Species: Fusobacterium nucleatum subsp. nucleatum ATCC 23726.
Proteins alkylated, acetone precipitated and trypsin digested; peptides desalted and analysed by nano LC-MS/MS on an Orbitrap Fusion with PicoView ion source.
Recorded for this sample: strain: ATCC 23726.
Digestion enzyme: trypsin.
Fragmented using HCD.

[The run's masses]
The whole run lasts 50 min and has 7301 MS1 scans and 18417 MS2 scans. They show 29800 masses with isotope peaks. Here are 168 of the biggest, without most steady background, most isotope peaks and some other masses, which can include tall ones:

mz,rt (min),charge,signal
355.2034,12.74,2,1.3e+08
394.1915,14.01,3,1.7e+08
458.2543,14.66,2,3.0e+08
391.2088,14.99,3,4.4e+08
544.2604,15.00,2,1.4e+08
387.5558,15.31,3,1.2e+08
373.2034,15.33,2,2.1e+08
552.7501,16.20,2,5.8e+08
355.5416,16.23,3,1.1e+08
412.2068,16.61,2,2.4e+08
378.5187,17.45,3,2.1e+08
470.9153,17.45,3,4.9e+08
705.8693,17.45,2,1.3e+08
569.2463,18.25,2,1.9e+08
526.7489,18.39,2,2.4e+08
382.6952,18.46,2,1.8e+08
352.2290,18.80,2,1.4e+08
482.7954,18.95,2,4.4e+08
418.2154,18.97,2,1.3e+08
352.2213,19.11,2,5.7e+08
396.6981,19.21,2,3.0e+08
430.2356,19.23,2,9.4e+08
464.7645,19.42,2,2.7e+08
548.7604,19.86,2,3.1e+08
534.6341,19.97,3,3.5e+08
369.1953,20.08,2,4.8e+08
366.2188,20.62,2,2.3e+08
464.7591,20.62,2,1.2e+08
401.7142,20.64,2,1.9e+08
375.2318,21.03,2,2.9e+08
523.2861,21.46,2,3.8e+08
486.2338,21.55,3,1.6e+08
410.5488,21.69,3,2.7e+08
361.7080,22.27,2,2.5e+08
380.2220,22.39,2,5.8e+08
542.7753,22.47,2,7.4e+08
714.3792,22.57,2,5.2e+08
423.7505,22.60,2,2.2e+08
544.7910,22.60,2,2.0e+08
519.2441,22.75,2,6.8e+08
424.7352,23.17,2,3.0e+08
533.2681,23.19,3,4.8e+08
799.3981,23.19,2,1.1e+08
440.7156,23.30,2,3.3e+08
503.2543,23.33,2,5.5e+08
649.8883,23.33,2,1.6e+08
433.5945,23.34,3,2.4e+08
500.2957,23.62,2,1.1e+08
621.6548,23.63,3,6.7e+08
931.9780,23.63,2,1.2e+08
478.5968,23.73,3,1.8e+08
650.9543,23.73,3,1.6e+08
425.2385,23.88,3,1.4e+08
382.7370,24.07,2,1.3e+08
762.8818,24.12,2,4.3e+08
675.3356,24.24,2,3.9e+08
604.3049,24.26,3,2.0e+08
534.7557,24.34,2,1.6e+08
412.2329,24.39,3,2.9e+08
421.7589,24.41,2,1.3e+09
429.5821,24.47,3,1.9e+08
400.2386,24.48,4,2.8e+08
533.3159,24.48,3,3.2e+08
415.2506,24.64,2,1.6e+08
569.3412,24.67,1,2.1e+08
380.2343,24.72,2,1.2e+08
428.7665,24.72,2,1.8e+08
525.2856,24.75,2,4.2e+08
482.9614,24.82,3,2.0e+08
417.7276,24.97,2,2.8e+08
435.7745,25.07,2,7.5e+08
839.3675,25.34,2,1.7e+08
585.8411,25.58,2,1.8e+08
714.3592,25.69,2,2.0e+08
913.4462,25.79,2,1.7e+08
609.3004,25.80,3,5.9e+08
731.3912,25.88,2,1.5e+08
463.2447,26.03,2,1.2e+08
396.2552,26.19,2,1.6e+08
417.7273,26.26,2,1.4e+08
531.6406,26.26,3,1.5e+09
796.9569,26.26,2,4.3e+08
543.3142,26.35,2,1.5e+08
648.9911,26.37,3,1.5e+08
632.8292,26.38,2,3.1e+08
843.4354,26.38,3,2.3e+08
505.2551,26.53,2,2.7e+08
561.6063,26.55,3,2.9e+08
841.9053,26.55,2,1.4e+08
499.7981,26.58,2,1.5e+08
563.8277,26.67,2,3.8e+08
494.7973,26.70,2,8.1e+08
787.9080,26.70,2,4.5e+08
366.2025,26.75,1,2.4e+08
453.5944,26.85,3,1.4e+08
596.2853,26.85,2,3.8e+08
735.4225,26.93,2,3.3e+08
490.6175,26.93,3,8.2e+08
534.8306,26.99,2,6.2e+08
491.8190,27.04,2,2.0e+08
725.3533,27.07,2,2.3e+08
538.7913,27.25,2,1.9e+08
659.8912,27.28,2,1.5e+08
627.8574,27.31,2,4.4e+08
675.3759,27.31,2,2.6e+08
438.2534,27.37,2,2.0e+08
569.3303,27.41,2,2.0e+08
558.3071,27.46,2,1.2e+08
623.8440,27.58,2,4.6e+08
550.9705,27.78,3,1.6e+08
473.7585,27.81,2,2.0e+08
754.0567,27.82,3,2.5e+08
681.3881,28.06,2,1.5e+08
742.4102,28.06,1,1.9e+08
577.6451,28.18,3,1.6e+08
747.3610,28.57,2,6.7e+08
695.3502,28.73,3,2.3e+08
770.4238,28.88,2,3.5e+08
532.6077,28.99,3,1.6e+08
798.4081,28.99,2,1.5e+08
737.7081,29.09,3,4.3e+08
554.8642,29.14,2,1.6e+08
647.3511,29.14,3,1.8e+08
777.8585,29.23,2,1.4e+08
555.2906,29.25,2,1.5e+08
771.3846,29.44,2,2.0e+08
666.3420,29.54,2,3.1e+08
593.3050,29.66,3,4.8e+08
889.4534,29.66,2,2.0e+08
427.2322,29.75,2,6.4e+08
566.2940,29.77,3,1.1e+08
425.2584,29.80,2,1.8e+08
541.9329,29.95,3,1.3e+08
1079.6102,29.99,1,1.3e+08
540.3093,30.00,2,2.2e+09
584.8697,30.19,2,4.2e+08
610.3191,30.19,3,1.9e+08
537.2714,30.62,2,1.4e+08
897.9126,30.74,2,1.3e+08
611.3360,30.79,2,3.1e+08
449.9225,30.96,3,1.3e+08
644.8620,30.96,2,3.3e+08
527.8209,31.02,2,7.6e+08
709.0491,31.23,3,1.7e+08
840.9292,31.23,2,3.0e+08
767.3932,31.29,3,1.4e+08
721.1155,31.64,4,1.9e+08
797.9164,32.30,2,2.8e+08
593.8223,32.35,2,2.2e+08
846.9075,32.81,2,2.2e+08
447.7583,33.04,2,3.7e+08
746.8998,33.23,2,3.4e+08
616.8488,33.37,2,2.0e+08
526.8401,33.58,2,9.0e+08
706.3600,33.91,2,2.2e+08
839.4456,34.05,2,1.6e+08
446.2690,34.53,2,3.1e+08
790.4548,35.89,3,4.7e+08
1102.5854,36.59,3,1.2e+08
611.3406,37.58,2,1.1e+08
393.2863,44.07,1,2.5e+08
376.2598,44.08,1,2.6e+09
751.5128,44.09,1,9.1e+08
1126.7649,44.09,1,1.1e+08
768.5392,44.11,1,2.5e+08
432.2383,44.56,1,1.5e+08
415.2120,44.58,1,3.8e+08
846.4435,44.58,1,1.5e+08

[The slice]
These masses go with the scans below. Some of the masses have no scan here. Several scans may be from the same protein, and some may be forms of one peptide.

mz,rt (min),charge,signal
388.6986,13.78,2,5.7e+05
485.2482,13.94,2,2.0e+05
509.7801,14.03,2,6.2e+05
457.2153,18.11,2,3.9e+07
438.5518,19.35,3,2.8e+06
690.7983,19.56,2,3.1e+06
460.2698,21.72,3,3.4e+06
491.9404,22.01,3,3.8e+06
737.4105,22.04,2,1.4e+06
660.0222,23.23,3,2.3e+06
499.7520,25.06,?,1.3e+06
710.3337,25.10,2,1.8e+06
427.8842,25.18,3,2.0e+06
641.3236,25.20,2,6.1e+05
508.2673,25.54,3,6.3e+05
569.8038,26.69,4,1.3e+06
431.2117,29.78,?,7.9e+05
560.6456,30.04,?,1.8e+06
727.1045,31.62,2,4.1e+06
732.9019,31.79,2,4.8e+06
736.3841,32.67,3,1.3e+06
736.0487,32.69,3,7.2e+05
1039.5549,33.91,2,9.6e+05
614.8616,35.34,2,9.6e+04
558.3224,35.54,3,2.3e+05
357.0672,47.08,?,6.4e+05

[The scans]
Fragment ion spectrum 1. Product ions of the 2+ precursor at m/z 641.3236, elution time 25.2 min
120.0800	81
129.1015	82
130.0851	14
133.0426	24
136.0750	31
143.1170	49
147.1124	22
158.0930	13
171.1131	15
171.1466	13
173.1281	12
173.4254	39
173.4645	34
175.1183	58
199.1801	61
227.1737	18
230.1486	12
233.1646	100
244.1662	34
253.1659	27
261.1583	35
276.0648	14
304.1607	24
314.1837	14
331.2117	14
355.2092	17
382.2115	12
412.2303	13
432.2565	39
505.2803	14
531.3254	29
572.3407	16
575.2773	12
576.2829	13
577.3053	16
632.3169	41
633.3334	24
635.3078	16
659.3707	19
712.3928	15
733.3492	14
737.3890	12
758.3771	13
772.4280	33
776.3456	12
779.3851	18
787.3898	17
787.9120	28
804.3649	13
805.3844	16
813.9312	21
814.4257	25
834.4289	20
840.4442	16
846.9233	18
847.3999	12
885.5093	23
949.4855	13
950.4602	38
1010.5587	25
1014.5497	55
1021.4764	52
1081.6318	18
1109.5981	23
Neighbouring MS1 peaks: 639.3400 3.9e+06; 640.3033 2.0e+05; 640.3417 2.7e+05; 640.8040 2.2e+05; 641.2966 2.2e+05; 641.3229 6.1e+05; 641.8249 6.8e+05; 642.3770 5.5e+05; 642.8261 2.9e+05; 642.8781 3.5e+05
Interpretation: FLAGNFGYGHAK 99%
Ions assigned: imm. F at 120.0800, y1-H2O at 129.1015, y1-NH3 at 130.0851, imm. Y at 136.0750, y1 at 147.1124, a2 at 233.1646, b2 at 261.1583, b3-H2O at 314.1837, y3 at 355.2092, y4 at 412.2303, y6 at 632.3169, y7 at 779.3851, y9 at 950.4602, y10 at 1021.4764

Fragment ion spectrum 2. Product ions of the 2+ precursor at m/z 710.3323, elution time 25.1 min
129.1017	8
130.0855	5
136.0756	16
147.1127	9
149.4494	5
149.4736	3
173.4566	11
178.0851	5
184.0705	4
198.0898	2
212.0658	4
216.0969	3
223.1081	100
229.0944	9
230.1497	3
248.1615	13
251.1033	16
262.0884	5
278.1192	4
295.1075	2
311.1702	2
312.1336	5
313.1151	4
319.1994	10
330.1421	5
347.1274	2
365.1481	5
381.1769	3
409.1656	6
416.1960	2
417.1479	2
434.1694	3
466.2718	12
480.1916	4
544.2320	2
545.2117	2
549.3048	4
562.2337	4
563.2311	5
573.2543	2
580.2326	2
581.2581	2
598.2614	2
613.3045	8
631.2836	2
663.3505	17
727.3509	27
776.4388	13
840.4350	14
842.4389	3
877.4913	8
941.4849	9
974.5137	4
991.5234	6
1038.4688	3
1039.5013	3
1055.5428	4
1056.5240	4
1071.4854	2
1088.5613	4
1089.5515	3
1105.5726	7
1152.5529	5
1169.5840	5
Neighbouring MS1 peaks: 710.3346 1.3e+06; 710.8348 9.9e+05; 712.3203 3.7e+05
Interpretation: SYNNTINM(ox)FATK 99%
Ions assigned: y1-H2O at 129.1017, y1-NH3 at 130.0855, imm. Y at 136.0756, y1 at 147.1127, a2 at 223.1081, internal-NN at 229.0944, y2-H2O at 230.1497, y2 at 248.1615, b2 at 251.1033, internal-NM(ox) at 262.0884, internal-NNT-H2O at 312.1336, y3 at 319.1994, internal-NNT at 330.1421, b3 at 365.1481, y4 at 466.2718, internal-NM(ox)FA at 480.1916, y5-CH4SO at 549.3048, b5-H2O at 562.2337, b5 at 580.2326, y5 at 613.3045, y6-CH4SO at 663.3505, y6 at 727.3509, y7-CH4SO at 776.4388, y7 at 840.4350, y8 at 941.4849, y9-CH4SO at 991.5234, y9 at 1055.5428, y10-CH4SO at 1105.5726, y10-NH3 at 1152.5529, y10 at 1169.5840

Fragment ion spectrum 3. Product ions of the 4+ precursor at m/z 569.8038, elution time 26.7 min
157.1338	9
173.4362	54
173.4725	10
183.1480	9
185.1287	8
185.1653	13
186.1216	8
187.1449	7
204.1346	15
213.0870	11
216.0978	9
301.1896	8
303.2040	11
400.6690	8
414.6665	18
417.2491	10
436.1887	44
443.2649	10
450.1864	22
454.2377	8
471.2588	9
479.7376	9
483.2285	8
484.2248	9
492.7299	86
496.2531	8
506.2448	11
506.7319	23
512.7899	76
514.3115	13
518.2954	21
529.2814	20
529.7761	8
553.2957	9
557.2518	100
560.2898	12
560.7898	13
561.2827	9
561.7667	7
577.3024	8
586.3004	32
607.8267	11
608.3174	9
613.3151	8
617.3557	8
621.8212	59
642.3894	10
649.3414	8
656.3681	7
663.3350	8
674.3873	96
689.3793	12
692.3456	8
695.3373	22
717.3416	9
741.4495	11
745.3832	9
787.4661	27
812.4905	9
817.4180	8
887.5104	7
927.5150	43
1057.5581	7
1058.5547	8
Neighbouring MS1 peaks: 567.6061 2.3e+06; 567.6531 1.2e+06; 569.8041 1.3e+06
Interpretation: IKHFYPDGVNAM(ox)VIGVTNVGK isolated at M+1 99%
Ions assigned: y2 at 204.1346, y3 at 303.2040, y4 at 417.2491, b8++ at 479.7376, y5 at 518.2954, b9++ at 529.2814, b10-H2O++ at 577.3024, b10++ at 586.3004, b11-NH3++ at 613.3151, y6 at 617.3557, b11++ at 621.8212, y7-H2O at 656.3681, y7 at 674.3873, b5 at 689.3793, b12++ at 695.3373, y15++ at 745.3832, y8 at 787.4661, b9 at 1057.5581, b9 isotope at 1058.5547

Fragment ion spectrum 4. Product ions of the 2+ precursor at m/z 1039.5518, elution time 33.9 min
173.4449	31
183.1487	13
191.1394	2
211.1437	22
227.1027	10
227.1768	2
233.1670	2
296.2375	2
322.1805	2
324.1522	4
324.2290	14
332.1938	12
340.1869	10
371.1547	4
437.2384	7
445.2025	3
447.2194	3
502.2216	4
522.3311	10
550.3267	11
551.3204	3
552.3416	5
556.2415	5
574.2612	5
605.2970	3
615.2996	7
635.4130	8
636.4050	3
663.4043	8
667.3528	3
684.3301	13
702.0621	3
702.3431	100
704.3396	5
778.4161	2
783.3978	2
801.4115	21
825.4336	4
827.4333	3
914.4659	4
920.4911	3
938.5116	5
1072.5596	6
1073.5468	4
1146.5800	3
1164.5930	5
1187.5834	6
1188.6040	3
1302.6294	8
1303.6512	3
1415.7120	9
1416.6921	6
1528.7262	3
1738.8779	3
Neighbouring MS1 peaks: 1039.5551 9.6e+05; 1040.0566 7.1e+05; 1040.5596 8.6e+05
Interpretation: LPEPLILDDSAIVPGTDGQK 99%
Ions assigned: a2 at 183.1487, b2 at 211.1437, internal-PE at 227.1027, internal-LI at 227.1768, b3-H2O at 322.1805, internal-PLI at 324.2290, y3 at 332.1938, b3 at 340.1869, internal-PGTD at 371.1547, b4 at 437.2384, y4 at 447.2194, a5 at 522.3311, b5 at 550.3267, internal-PLILD at 552.3416, y6 at 605.2970, a6 at 635.4130, b6 at 663.4043, y7-H2O at 684.3301, y7 at 702.3431, y8-H2O at 783.3978, y8 at 801.4115, y11 at 1072.5596, b11 at 1164.5930, y12 at 1187.5834, y13 at 1302.6294, y14 at 1415.7120

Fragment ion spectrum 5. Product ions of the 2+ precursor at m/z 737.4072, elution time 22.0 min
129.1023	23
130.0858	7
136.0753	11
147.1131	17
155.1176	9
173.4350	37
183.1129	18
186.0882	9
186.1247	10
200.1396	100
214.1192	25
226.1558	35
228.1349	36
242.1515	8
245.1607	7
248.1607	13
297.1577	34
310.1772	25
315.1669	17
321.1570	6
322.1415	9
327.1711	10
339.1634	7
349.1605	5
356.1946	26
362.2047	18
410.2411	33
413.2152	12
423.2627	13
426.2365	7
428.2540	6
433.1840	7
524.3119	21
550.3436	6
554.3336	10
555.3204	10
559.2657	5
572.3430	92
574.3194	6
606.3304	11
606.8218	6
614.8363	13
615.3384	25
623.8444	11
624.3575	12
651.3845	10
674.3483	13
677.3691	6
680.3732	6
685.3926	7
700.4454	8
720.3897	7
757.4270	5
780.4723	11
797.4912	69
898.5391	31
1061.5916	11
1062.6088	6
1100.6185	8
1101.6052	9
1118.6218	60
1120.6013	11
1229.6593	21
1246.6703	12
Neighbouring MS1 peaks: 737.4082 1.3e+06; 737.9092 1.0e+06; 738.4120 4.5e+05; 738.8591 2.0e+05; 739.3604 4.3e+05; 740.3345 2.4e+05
Interpretation: NLQGYTPKPINTK 99%
Ions assigned: y1-H2O at 129.1023, y1-NH3 at 130.0858, imm. Y at 136.0753, y1 at 147.1131, internal-QG at 186.0882, a2 at 200.1396, internal-PK at 226.1558, b2 at 228.1349, internal-LQ at 242.1515, y2 at 248.1607, internal-GYT at 322.1415, b3-NH3 at 339.1634, b3 at 356.1946, y3 at 362.2047, b4 at 413.2152, internal-PINT at 426.2365, y5-H2O at 554.3336, y5-NH3 at 555.3204, y5 at 572.3430, y11-H2O++ at 614.8363, y11-NH3++ at 615.3384, y11++ at 623.8444, internal-PKPINT at 651.3845, y7 at 797.4912, y8 at 898.5391, y9 at 1061.5916, y10-H2O at 1100.6185, y10-NH3 at 1101.6052, y10 at 1118.6218, y11-NH3 at 1229.6593, y11 at 1246.6703

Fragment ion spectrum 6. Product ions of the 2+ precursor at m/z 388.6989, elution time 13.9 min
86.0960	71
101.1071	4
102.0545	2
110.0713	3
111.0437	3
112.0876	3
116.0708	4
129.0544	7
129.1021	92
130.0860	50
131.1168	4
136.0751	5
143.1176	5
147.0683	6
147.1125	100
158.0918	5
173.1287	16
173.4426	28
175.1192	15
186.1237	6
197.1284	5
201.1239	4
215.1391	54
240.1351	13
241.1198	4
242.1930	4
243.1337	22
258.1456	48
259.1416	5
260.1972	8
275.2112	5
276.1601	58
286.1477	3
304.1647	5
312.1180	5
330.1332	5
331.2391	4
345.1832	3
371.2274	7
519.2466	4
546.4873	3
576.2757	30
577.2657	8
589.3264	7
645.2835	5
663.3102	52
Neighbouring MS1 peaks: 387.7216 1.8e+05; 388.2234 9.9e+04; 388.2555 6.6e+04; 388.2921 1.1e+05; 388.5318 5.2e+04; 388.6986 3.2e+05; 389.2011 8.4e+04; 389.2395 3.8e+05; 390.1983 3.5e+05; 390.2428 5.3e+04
Interpretation: LSGNETR 85%
Ions assigned: imm. L/I at 86.0960, imm. E at 102.0545, imm. R-NH3 at 112.0876, y1-NH3 at 158.0918, a2 at 173.1287, y1 at 175.1192, b2 at 201.1239, b3-H2O at 240.1351, b3 at 258.1456, y2-NH3 at 259.1416, y5 at 576.2757, y6 at 663.3102

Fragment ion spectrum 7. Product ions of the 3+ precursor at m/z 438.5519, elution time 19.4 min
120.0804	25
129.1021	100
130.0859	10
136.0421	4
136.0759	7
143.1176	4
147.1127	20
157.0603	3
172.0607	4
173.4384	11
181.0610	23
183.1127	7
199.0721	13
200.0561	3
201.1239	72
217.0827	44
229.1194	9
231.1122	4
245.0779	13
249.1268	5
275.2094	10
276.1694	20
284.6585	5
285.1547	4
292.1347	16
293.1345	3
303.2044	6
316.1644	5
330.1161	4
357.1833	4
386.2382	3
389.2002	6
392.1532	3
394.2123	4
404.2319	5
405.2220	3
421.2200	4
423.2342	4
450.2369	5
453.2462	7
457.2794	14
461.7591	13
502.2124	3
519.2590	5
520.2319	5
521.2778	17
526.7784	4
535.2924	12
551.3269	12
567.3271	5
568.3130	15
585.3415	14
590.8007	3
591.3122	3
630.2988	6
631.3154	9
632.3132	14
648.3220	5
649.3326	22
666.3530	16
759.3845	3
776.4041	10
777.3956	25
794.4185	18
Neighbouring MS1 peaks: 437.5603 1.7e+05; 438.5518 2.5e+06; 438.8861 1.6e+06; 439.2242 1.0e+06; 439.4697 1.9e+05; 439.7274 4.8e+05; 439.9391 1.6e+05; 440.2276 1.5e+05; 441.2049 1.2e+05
Interpretation: no reliable match

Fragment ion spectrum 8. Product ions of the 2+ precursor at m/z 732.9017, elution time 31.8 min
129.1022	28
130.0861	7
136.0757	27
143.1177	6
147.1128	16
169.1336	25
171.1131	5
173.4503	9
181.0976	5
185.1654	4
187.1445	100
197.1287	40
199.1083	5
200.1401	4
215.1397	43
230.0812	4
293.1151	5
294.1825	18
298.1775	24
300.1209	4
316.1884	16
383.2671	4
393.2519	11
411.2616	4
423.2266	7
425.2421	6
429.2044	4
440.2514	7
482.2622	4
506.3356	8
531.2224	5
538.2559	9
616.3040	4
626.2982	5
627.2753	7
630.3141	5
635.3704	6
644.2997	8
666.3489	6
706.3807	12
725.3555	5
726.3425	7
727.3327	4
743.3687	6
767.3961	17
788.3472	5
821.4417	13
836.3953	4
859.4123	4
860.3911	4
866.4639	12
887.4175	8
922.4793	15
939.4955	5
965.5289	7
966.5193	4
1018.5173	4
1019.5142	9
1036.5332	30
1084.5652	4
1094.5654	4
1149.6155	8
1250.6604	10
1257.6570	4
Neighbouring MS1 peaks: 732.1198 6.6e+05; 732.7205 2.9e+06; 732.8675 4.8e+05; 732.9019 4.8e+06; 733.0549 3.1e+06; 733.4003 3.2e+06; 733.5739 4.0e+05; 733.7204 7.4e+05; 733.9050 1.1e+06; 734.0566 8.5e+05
Interpretation: TLTINTGEELVFK 99%
Ions assigned: y1-H2O at 129.1022, y1-NH3 at 130.0861, y1 at 147.1128, a2 at 187.1445, b2-H2O at 197.1287, b2 at 215.1397, y2 at 294.1825, b3-H2O at 298.1775, b3 at 316.1884, y3 at 393.2519, b4-H2O at 411.2616, y4 at 506.3356, y5 at 635.3704, y7 at 821.4417, y8 at 922.4793, y9-H2O at 1018.5173, y9-NH3 at 1019.5142, y9 at 1036.5332, y10 at 1149.6155, y11 at 1250.6604

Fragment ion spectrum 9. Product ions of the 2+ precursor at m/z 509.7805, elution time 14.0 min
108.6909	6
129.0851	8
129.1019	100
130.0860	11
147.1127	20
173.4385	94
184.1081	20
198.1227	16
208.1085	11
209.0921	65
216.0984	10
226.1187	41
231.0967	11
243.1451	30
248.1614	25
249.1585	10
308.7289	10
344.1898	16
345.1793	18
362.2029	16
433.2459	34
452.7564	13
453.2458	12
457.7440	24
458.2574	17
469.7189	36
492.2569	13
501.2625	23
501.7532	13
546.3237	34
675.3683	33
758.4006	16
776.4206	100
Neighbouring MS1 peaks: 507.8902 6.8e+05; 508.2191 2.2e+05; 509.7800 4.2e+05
Interpretation: NKTEIANTK 99%
Ions assigned: y1-H2O at 129.1019, y1-NH3 at 130.0860, y1 at 147.1127, internal-NT at 216.0984, b2-NH3 at 226.1187, internal-TE at 231.0967, b2 at 243.1451, y2 at 248.1614, b3 at 344.1898, y3-NH3 at 345.1793, y3 at 362.2029, y4 at 433.2459, y8++ at 452.7564, p-NH3++ at 501.2625, y5 at 546.3237, y6 at 675.3683, y7-H2O at 758.4006, y7 at 776.4206

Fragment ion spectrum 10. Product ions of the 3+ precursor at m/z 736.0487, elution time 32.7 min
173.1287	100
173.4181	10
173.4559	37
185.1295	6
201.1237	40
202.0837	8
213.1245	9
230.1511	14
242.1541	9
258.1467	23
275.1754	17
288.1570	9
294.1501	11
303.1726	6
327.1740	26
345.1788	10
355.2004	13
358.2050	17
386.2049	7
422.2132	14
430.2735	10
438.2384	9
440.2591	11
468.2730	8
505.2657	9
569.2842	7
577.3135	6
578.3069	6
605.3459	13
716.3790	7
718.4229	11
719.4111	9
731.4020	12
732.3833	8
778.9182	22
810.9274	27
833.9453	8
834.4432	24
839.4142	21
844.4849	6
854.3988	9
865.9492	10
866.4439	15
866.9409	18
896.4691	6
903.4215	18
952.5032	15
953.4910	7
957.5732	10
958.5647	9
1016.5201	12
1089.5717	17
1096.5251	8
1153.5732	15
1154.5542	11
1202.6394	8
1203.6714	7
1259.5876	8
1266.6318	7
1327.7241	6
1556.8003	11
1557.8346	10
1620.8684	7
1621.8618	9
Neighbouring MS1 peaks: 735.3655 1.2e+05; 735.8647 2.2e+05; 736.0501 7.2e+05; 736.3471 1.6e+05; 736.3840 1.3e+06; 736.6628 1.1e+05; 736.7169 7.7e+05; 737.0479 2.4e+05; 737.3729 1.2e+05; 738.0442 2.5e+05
Interpretation: SLSGIQPSGILHIGNYFGAM(ox)K 90%
Ions assigned: a2 at 173.1287, b2 at 201.1237, y2-CH4SO at 230.1511, internal-LSG at 258.1467, b3 at 288.1570, y2 at 294.1501, b4-H2O at 327.1740, b4 at 345.1788, internal-PSGI at 355.2004, internal-SGIQ at 386.2049, y4 at 422.2132, b5-H2O at 440.2591, y5 at 569.2842, internal-PSGILH at 605.3459, y15-CH4SO++ at 778.9182, y15++ at 810.9274, y8-CH4SO at 839.4142, y16-H2O++ at 865.9492, y16-NH3++ at 866.4439, y16-NH3++ isotope at 866.9409, y8 at 903.4215, y10 at 1153.5732, y11-CH4SO at 1202.6394, y11 at 1266.6318, b16-NH3 at 1620.8684, b16-NH3 isotope at 1621.8618

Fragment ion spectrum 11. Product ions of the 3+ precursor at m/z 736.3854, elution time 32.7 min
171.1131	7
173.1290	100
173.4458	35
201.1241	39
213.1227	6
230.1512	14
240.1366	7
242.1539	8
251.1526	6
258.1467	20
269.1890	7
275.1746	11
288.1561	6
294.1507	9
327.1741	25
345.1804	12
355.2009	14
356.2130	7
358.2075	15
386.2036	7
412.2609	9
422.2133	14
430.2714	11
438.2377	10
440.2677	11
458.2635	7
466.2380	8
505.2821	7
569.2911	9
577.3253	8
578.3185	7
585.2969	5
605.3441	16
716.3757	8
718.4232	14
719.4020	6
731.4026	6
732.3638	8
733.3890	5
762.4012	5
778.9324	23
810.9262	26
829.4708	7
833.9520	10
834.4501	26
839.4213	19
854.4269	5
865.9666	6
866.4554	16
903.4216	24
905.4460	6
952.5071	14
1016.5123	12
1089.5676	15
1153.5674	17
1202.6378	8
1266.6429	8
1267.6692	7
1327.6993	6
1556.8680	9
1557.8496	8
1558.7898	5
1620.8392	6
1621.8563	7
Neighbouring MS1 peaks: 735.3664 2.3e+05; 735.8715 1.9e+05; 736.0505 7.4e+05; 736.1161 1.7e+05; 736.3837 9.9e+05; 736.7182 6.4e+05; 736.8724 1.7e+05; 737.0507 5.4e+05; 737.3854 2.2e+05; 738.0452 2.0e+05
Interpretation: SLSGIQPSGILHIGNYFGAM(ox)K isolated at M+1 99%
Ions assigned: a2 at 173.1290, b2 at 201.1241, y2-CH4SO at 230.1512, internal-LSG-H2O at 240.1366, internal-LSG at 258.1467, b3 at 288.1561, y2 at 294.1507, b4-H2O at 327.1741, b4 at 345.1804, internal-PSGI at 355.2009, y4 at 422.2133, a5 at 430.2714, b5 at 458.2635, y5-CH4SO at 505.2821, b6-NH3 at 569.2911, internal-PSGILH at 605.3441, y14++ at 762.4012, y15++ at 810.9262, y16-NH3++ at 866.4554, y8 at 903.4216, y9 at 1016.5123, y10 at 1153.5674, y11-CH4SO at 1202.6378, y11 at 1266.6429, y15 at 1620.8392, y15 isotope at 1621.8563

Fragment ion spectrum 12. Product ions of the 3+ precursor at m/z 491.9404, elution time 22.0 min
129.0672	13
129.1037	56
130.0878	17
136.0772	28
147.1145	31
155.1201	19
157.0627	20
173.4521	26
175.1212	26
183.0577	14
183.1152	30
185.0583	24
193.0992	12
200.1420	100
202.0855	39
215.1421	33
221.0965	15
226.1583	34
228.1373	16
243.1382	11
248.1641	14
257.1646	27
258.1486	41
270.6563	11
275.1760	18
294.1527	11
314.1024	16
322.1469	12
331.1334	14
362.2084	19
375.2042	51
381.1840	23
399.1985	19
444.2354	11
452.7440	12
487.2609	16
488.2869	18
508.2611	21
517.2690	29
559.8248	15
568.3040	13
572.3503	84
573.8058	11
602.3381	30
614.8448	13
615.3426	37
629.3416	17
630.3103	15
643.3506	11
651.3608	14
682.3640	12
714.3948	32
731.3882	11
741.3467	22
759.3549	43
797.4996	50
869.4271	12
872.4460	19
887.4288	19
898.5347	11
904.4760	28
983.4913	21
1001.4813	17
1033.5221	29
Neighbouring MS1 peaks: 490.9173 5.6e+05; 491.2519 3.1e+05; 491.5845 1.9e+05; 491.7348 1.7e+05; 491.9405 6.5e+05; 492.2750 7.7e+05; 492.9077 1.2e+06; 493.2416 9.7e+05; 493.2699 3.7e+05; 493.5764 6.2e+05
The same neutral mass as scan 5, at another charge and at about the same time. Shared peaks include scan 5's b2, y1, y2, y3, y5 and y7.
Interpretation: NLQGYTPKPINTK 99%
Ions assigned: y1-H2O at 129.1037, y1-NH3 at 130.0878, imm. Y at 136.0772, y1 at 147.1145, a2 at 200.1420, b2 at 228.1373, y2 at 248.1641, internal-GYT at 322.1469, y3 at 362.2084, y10++ at 559.8248, y5 at 572.3503, y11-H2O++ at 614.8448, y11-NH3++ at 615.3426, y7 at 797.4996

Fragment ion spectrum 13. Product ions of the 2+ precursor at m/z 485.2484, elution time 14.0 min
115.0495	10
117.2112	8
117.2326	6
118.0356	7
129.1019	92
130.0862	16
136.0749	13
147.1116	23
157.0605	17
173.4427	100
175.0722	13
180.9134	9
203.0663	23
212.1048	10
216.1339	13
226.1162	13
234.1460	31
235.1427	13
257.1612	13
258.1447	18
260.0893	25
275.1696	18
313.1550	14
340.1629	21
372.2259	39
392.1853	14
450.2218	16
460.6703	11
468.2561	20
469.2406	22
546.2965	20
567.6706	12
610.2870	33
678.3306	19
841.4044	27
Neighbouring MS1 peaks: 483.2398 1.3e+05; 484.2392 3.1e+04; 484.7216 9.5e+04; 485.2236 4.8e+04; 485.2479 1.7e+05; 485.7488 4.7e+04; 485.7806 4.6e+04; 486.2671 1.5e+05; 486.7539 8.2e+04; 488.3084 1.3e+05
Interpretation: KYVESESK 90%
Ions assigned: y1-H2O at 129.1019, y1-NH3 at 130.0862, imm. Y at 136.0749, y1 at 147.1116, y2-H2O at 216.1339, y2 at 234.1460, internal-YVE at 392.1853, y4 at 450.2218, y6 at 678.3306, y7 at 841.4044

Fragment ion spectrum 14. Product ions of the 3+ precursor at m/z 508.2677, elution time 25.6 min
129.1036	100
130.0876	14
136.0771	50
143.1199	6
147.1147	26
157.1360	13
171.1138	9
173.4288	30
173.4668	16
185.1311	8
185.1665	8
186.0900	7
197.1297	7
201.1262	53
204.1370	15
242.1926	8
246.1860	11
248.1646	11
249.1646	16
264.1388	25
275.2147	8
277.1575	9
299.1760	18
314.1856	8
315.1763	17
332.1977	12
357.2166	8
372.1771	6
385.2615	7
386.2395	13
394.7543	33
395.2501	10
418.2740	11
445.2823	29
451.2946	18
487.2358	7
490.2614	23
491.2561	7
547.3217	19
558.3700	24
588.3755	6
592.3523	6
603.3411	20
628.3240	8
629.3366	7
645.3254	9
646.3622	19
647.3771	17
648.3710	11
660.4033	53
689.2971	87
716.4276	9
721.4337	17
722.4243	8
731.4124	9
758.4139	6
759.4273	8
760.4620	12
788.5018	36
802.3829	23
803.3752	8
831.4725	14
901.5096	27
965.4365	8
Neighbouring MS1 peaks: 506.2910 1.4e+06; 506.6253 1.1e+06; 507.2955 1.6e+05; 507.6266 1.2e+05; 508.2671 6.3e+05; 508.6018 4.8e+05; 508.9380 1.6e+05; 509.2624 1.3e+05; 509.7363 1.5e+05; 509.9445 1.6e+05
Interpretation: GTRGDSDIYILQGK 99%
Ions assigned: y1-H2O at 129.1036, y1-NH3 at 130.0876, imm. Y at 136.0771, y1 at 147.1147, y2 at 204.1370, internal-LQG at 299.1760, y3-H2O at 314.1856, b3 at 315.1763, y3 at 332.1977, y4 at 445.2823, b5 at 487.2358, y5 at 558.3700, b7 at 689.2971, y6 at 721.4337, b8 at 802.3829, b9 at 965.4365

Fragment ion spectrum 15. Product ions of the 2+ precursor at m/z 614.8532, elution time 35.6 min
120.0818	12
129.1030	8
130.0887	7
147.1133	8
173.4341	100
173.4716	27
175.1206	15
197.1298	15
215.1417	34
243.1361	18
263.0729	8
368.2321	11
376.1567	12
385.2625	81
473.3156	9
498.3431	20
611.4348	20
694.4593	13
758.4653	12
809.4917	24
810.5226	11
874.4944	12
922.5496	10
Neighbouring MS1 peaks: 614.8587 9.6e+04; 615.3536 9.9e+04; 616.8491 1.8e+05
Interpretation: ELLDM(ox)LIPIR 99%
Ions assigned: y1 at 175.1206, a2 at 215.1417, b2 at 243.1361, internal-DM(ox) at 263.0729, y3-NH3 at 368.2321, internal-LDM(ox) at 376.1567, y3 at 385.2625, y4 at 498.3431, y5 at 611.4348, y6 at 758.4653, y7-CH4SO at 809.4917

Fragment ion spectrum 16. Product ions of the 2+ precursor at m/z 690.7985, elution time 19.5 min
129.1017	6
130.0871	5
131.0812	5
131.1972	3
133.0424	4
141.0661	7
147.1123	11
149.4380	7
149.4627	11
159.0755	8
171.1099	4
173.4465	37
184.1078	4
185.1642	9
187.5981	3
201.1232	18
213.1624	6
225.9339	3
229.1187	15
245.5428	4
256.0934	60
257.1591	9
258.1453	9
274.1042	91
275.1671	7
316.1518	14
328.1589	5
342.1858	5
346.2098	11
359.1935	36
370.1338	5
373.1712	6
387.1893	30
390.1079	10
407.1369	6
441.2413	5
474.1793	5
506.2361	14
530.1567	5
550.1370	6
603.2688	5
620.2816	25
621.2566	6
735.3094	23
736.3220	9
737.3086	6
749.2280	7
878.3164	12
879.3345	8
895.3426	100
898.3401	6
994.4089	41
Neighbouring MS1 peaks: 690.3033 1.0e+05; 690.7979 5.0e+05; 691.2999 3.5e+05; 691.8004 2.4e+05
Interpretation: ASDLVC(cam)DNC(cam)AQK 99%
Ions assigned: y1-H2O at 129.1017, y1-NH3 at 130.0871, a2 at 131.0812, imm. C(cam) at 133.0424, b2-H2O at 141.0661, y1 at 147.1123, b2 at 159.0755, internal-DL-CO at 201.1232, internal-DL at 229.1187, b3-H2O at 256.0934, y2-H2O at 257.1591, y2-NH3 at 258.1453, b3 at 274.1042, y2 at 275.1671, internal-SDL at 316.1518, y3 at 346.2098, a4 at 359.1935, b4 at 387.1893, internal-C(cam)DN at 390.1079, internal-NC(cam)AQ at 474.1793, y4 at 506.2361, internal-C(cam)DNC(cam) at 550.1370, y5 at 620.2816, y6 at 735.3094, y7-NH3 at 878.3164, y7 at 895.3426, y8 at 994.4089

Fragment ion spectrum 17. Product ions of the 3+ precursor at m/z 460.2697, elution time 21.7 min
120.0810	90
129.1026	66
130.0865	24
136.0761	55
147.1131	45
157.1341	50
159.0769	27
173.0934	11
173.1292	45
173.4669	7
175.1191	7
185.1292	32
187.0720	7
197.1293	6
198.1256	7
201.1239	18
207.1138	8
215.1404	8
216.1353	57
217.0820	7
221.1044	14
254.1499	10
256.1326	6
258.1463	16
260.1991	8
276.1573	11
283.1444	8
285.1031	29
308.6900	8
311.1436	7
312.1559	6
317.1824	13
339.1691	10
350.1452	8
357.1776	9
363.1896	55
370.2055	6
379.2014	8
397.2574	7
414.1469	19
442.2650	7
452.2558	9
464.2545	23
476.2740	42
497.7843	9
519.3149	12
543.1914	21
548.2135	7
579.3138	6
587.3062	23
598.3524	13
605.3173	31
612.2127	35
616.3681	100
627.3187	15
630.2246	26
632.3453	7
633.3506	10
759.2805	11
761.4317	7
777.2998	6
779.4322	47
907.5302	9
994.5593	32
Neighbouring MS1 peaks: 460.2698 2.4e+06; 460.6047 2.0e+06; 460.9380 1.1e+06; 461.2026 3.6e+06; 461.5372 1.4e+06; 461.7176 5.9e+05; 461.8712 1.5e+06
Interpretation: IATVSKYPGTTIK 99%
Ions assigned: y1-H2O at 129.1026, y1-NH3 at 130.0865, imm. Y at 136.0761, y1 at 147.1131, a2 at 157.1341, b2 at 185.1292, y2 at 260.1991, y6++ at 308.6900, internal-PGTT at 357.1776, internal-SKY at 379.2014, y9++ at 497.7843, y5 at 519.3149, y6-H2O at 598.3524, y6 at 616.3681, y7 at 779.4322, y8 at 907.5302, y9 at 994.5593

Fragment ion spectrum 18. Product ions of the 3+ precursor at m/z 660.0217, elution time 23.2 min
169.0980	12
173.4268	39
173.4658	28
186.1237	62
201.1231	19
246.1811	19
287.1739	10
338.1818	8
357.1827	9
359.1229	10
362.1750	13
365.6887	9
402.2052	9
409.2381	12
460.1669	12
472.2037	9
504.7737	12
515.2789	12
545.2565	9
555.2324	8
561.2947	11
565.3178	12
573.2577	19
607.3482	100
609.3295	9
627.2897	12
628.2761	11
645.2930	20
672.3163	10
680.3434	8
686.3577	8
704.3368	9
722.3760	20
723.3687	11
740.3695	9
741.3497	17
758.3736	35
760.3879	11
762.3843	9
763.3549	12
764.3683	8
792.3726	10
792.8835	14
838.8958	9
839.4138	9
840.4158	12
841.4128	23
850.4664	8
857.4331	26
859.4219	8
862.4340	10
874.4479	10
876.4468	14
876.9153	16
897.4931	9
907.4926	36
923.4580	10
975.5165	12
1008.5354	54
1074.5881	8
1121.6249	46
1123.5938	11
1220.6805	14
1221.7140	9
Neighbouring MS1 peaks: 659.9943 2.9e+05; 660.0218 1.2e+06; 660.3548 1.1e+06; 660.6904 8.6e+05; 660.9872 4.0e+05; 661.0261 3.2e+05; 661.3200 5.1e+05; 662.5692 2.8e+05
Interpretation: GKTDENLVLTGKDPTYVK 99%
Ions assigned: b2-NH3 at 169.0980, b2 at 186.1237, y2 at 246.1811, b3 at 287.1739, internal-DEN at 359.1229, internal-PTY at 362.1750, b4 at 402.2052, y3 at 409.2381, internal-TDEN at 460.1669, internal-DENL at 472.2037, y9++ at 504.7737, y5 at 607.3482, b6 at 645.2930, b13++ at 686.3577, y6 at 722.3760, b7-H2O at 740.3695, b7-NH3 at 741.3497, b7 at 758.3736, b8-H2O at 839.4138, b8-NH3 at 840.4158, y7 at 850.4664, b8 at 857.4331, y8 at 907.4926, y9 at 1008.5354, y10 at 1121.6249, y11 at 1220.6805

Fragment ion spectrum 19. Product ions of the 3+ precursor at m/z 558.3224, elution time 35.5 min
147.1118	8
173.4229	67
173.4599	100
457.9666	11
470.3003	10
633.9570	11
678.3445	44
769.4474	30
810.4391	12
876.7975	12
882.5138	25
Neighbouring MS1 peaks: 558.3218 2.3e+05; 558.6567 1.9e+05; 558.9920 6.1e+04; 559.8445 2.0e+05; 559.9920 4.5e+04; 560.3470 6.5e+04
Interpretation: KIDLVAELLPSFEAK 90%
Ions assigned: y1 at 147.1118, b4 at 470.3003, y6 at 678.3445, b7 at 769.4474, b8 at 882.5138

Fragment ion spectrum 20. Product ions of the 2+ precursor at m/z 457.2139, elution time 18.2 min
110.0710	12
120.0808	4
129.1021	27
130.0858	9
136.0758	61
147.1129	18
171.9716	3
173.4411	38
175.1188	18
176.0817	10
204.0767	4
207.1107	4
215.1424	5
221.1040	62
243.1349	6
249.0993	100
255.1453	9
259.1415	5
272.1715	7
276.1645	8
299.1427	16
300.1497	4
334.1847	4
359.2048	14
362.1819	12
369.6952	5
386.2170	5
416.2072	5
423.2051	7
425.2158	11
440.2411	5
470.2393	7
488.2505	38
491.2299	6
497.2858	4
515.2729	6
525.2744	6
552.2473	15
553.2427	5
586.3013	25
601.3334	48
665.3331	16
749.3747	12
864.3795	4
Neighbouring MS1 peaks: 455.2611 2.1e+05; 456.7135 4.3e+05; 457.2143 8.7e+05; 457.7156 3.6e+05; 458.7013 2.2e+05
Interpretation: (pyro)-QHLEM(ox)TR 99%
Ions assigned: imm. H at 110.0710, y1 at 175.1188, a2 at 221.1040, b2 at 249.0993, y2-NH3 at 259.1415, y2 at 276.1645, a3 at 334.1847, y3-CH4SO at 359.2048, b3 at 362.1819, y3 at 423.2051, p-CH4SO++ at 425.2158, y4-CH4SO at 488.2505, b4 at 491.2299, y4 at 552.2473, y5-CH4SO at 601.3334, y5 at 665.3331

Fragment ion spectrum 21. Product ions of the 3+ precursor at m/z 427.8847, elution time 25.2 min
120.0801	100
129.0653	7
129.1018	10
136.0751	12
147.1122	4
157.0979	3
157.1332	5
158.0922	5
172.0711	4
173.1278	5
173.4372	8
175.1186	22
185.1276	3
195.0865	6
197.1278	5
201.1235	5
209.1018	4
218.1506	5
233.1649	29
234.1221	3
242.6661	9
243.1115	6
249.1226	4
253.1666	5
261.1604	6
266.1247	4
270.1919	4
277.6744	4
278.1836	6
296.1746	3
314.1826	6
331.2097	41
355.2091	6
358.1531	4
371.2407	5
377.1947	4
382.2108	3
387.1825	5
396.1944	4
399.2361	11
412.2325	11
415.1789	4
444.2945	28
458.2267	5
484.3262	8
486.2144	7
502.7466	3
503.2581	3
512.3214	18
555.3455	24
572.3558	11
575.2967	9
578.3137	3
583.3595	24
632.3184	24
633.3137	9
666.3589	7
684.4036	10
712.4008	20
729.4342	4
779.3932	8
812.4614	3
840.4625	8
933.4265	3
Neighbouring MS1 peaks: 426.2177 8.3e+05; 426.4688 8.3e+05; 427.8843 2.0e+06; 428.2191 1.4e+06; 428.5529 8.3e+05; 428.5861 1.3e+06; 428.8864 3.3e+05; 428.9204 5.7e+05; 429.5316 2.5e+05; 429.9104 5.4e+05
The same neutral mass as scan 1, in a different charge state and at about the same time. The peaks in common include that scan's b2, y1, y3, y4, y6 and y7.
Interpretation: FLAGNFGYGHAK 99%
Ions assigned: imm. F at 120.0801, y1-H2O at 129.1018, imm. Y at 136.0751, y1 at 147.1122, y2-NH3 at 201.1235, y2 at 218.1506, a2 at 233.1649, internal-AGN at 243.1115, b2 at 261.1604, internal-GHA at 266.1247, b3-H2O at 314.1826, y3 at 355.2091, internal-YGH at 358.1531, y4 at 412.2325, b5 at 503.2581, y5 at 575.2967, y6 at 632.3184, b6-NH3 at 633.3137, y7 at 779.3932, y9-NH3 at 933.4265

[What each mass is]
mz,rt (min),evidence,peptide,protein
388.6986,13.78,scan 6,LSGNETR,Succinylglutamate desuccinylase/aspartoacylase family protein (D5REH8)
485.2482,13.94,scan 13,KYVESESK,Putative cysteine--tRNA ligase (D5RBW3)
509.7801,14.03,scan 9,NKTEIANTK,Creatinase (D5RD93)
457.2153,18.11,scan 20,(pyro)-QHLEM(ox)TR,trpS
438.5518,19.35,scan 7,unlabelled,-
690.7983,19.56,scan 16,ASDLVC(cam)DNC(cam)AQK,yqeH
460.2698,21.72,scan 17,IATVSKYPGTTIK,yqeH
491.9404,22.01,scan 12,NLQGYTPKPINTK,yqeH
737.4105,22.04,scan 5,NLQGYTPKPINTK,yqeH
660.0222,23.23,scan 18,GKTDENLVLTGKDPTYVK,Succinylglutamate desuccinylase/aspartoacylase family protein (D5REH8)
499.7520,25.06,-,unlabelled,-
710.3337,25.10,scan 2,SYNNTINM(ox)FATK,trpS
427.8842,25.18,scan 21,FLAGNFGYGHAK,trpS
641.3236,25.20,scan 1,FLAGNFGYGHAK,trpS
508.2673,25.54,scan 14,GTRGDSDIYILQGK,Succinylglutamate desuccinylase/aspartoacylase family protein (D5REH8)
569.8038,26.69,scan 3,IKHFYPDGVNAM(ox)VIGVTNVGK isolated at M+1,yqeH
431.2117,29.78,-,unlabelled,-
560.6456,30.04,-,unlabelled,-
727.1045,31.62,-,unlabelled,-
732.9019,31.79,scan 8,TLTINTGEELVFK,yqeH
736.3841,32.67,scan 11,SLSGIQPSGILHIGNYFGAM(ox)K isolated at M+1,trpS
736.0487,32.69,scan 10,SLSGIQPSGILHIGNYFGAM(ox)K,trpS
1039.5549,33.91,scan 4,LPEPLILDDSAIVPGTDGQK,trpS
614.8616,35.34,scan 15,ELLDM(ox)LIPIR,Putative cysteine--tRNA ligase (D5RBW3)
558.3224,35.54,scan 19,KIDLVAELLPSFEAK,Putative cysteine--tRNA ligase (D5RBW3)
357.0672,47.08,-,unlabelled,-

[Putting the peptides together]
- Scans 1, 2, 4, 10, 11, 20 and 21: 5 peptides of Tryptophan--tRNA ligase (trpS, Q8RGA3). These scans cover residues 4-24, 149-155, 172-191, 195-206 and 253-264 of its 325 residues.
- Scans 3, 5, 8, 12, 16 and 17: 5 peptides of Ribosome biogenesis GTPase YqeH (yqeH, D5RCM8). These scans cover residues 18-30, 152-172, 184-196, 221-232 and 319-331 of its 366 residues.
- Scans 6, 14 and 18: 3 peptides of Succinylglutamate desuccinylase/aspartoacylase family protein (HMPREF0397_1613, D5REH8). These scans cover residues 56-69, 169-175 and 289-306 of its 378 residues.
- Scans 13, 15 and 19: 3 peptides of Putative cysteine--tRNA ligase (HMPREF0397_0698, D5RBW3). These scans cover residues 94-103 and 122-144 of its 317 residues.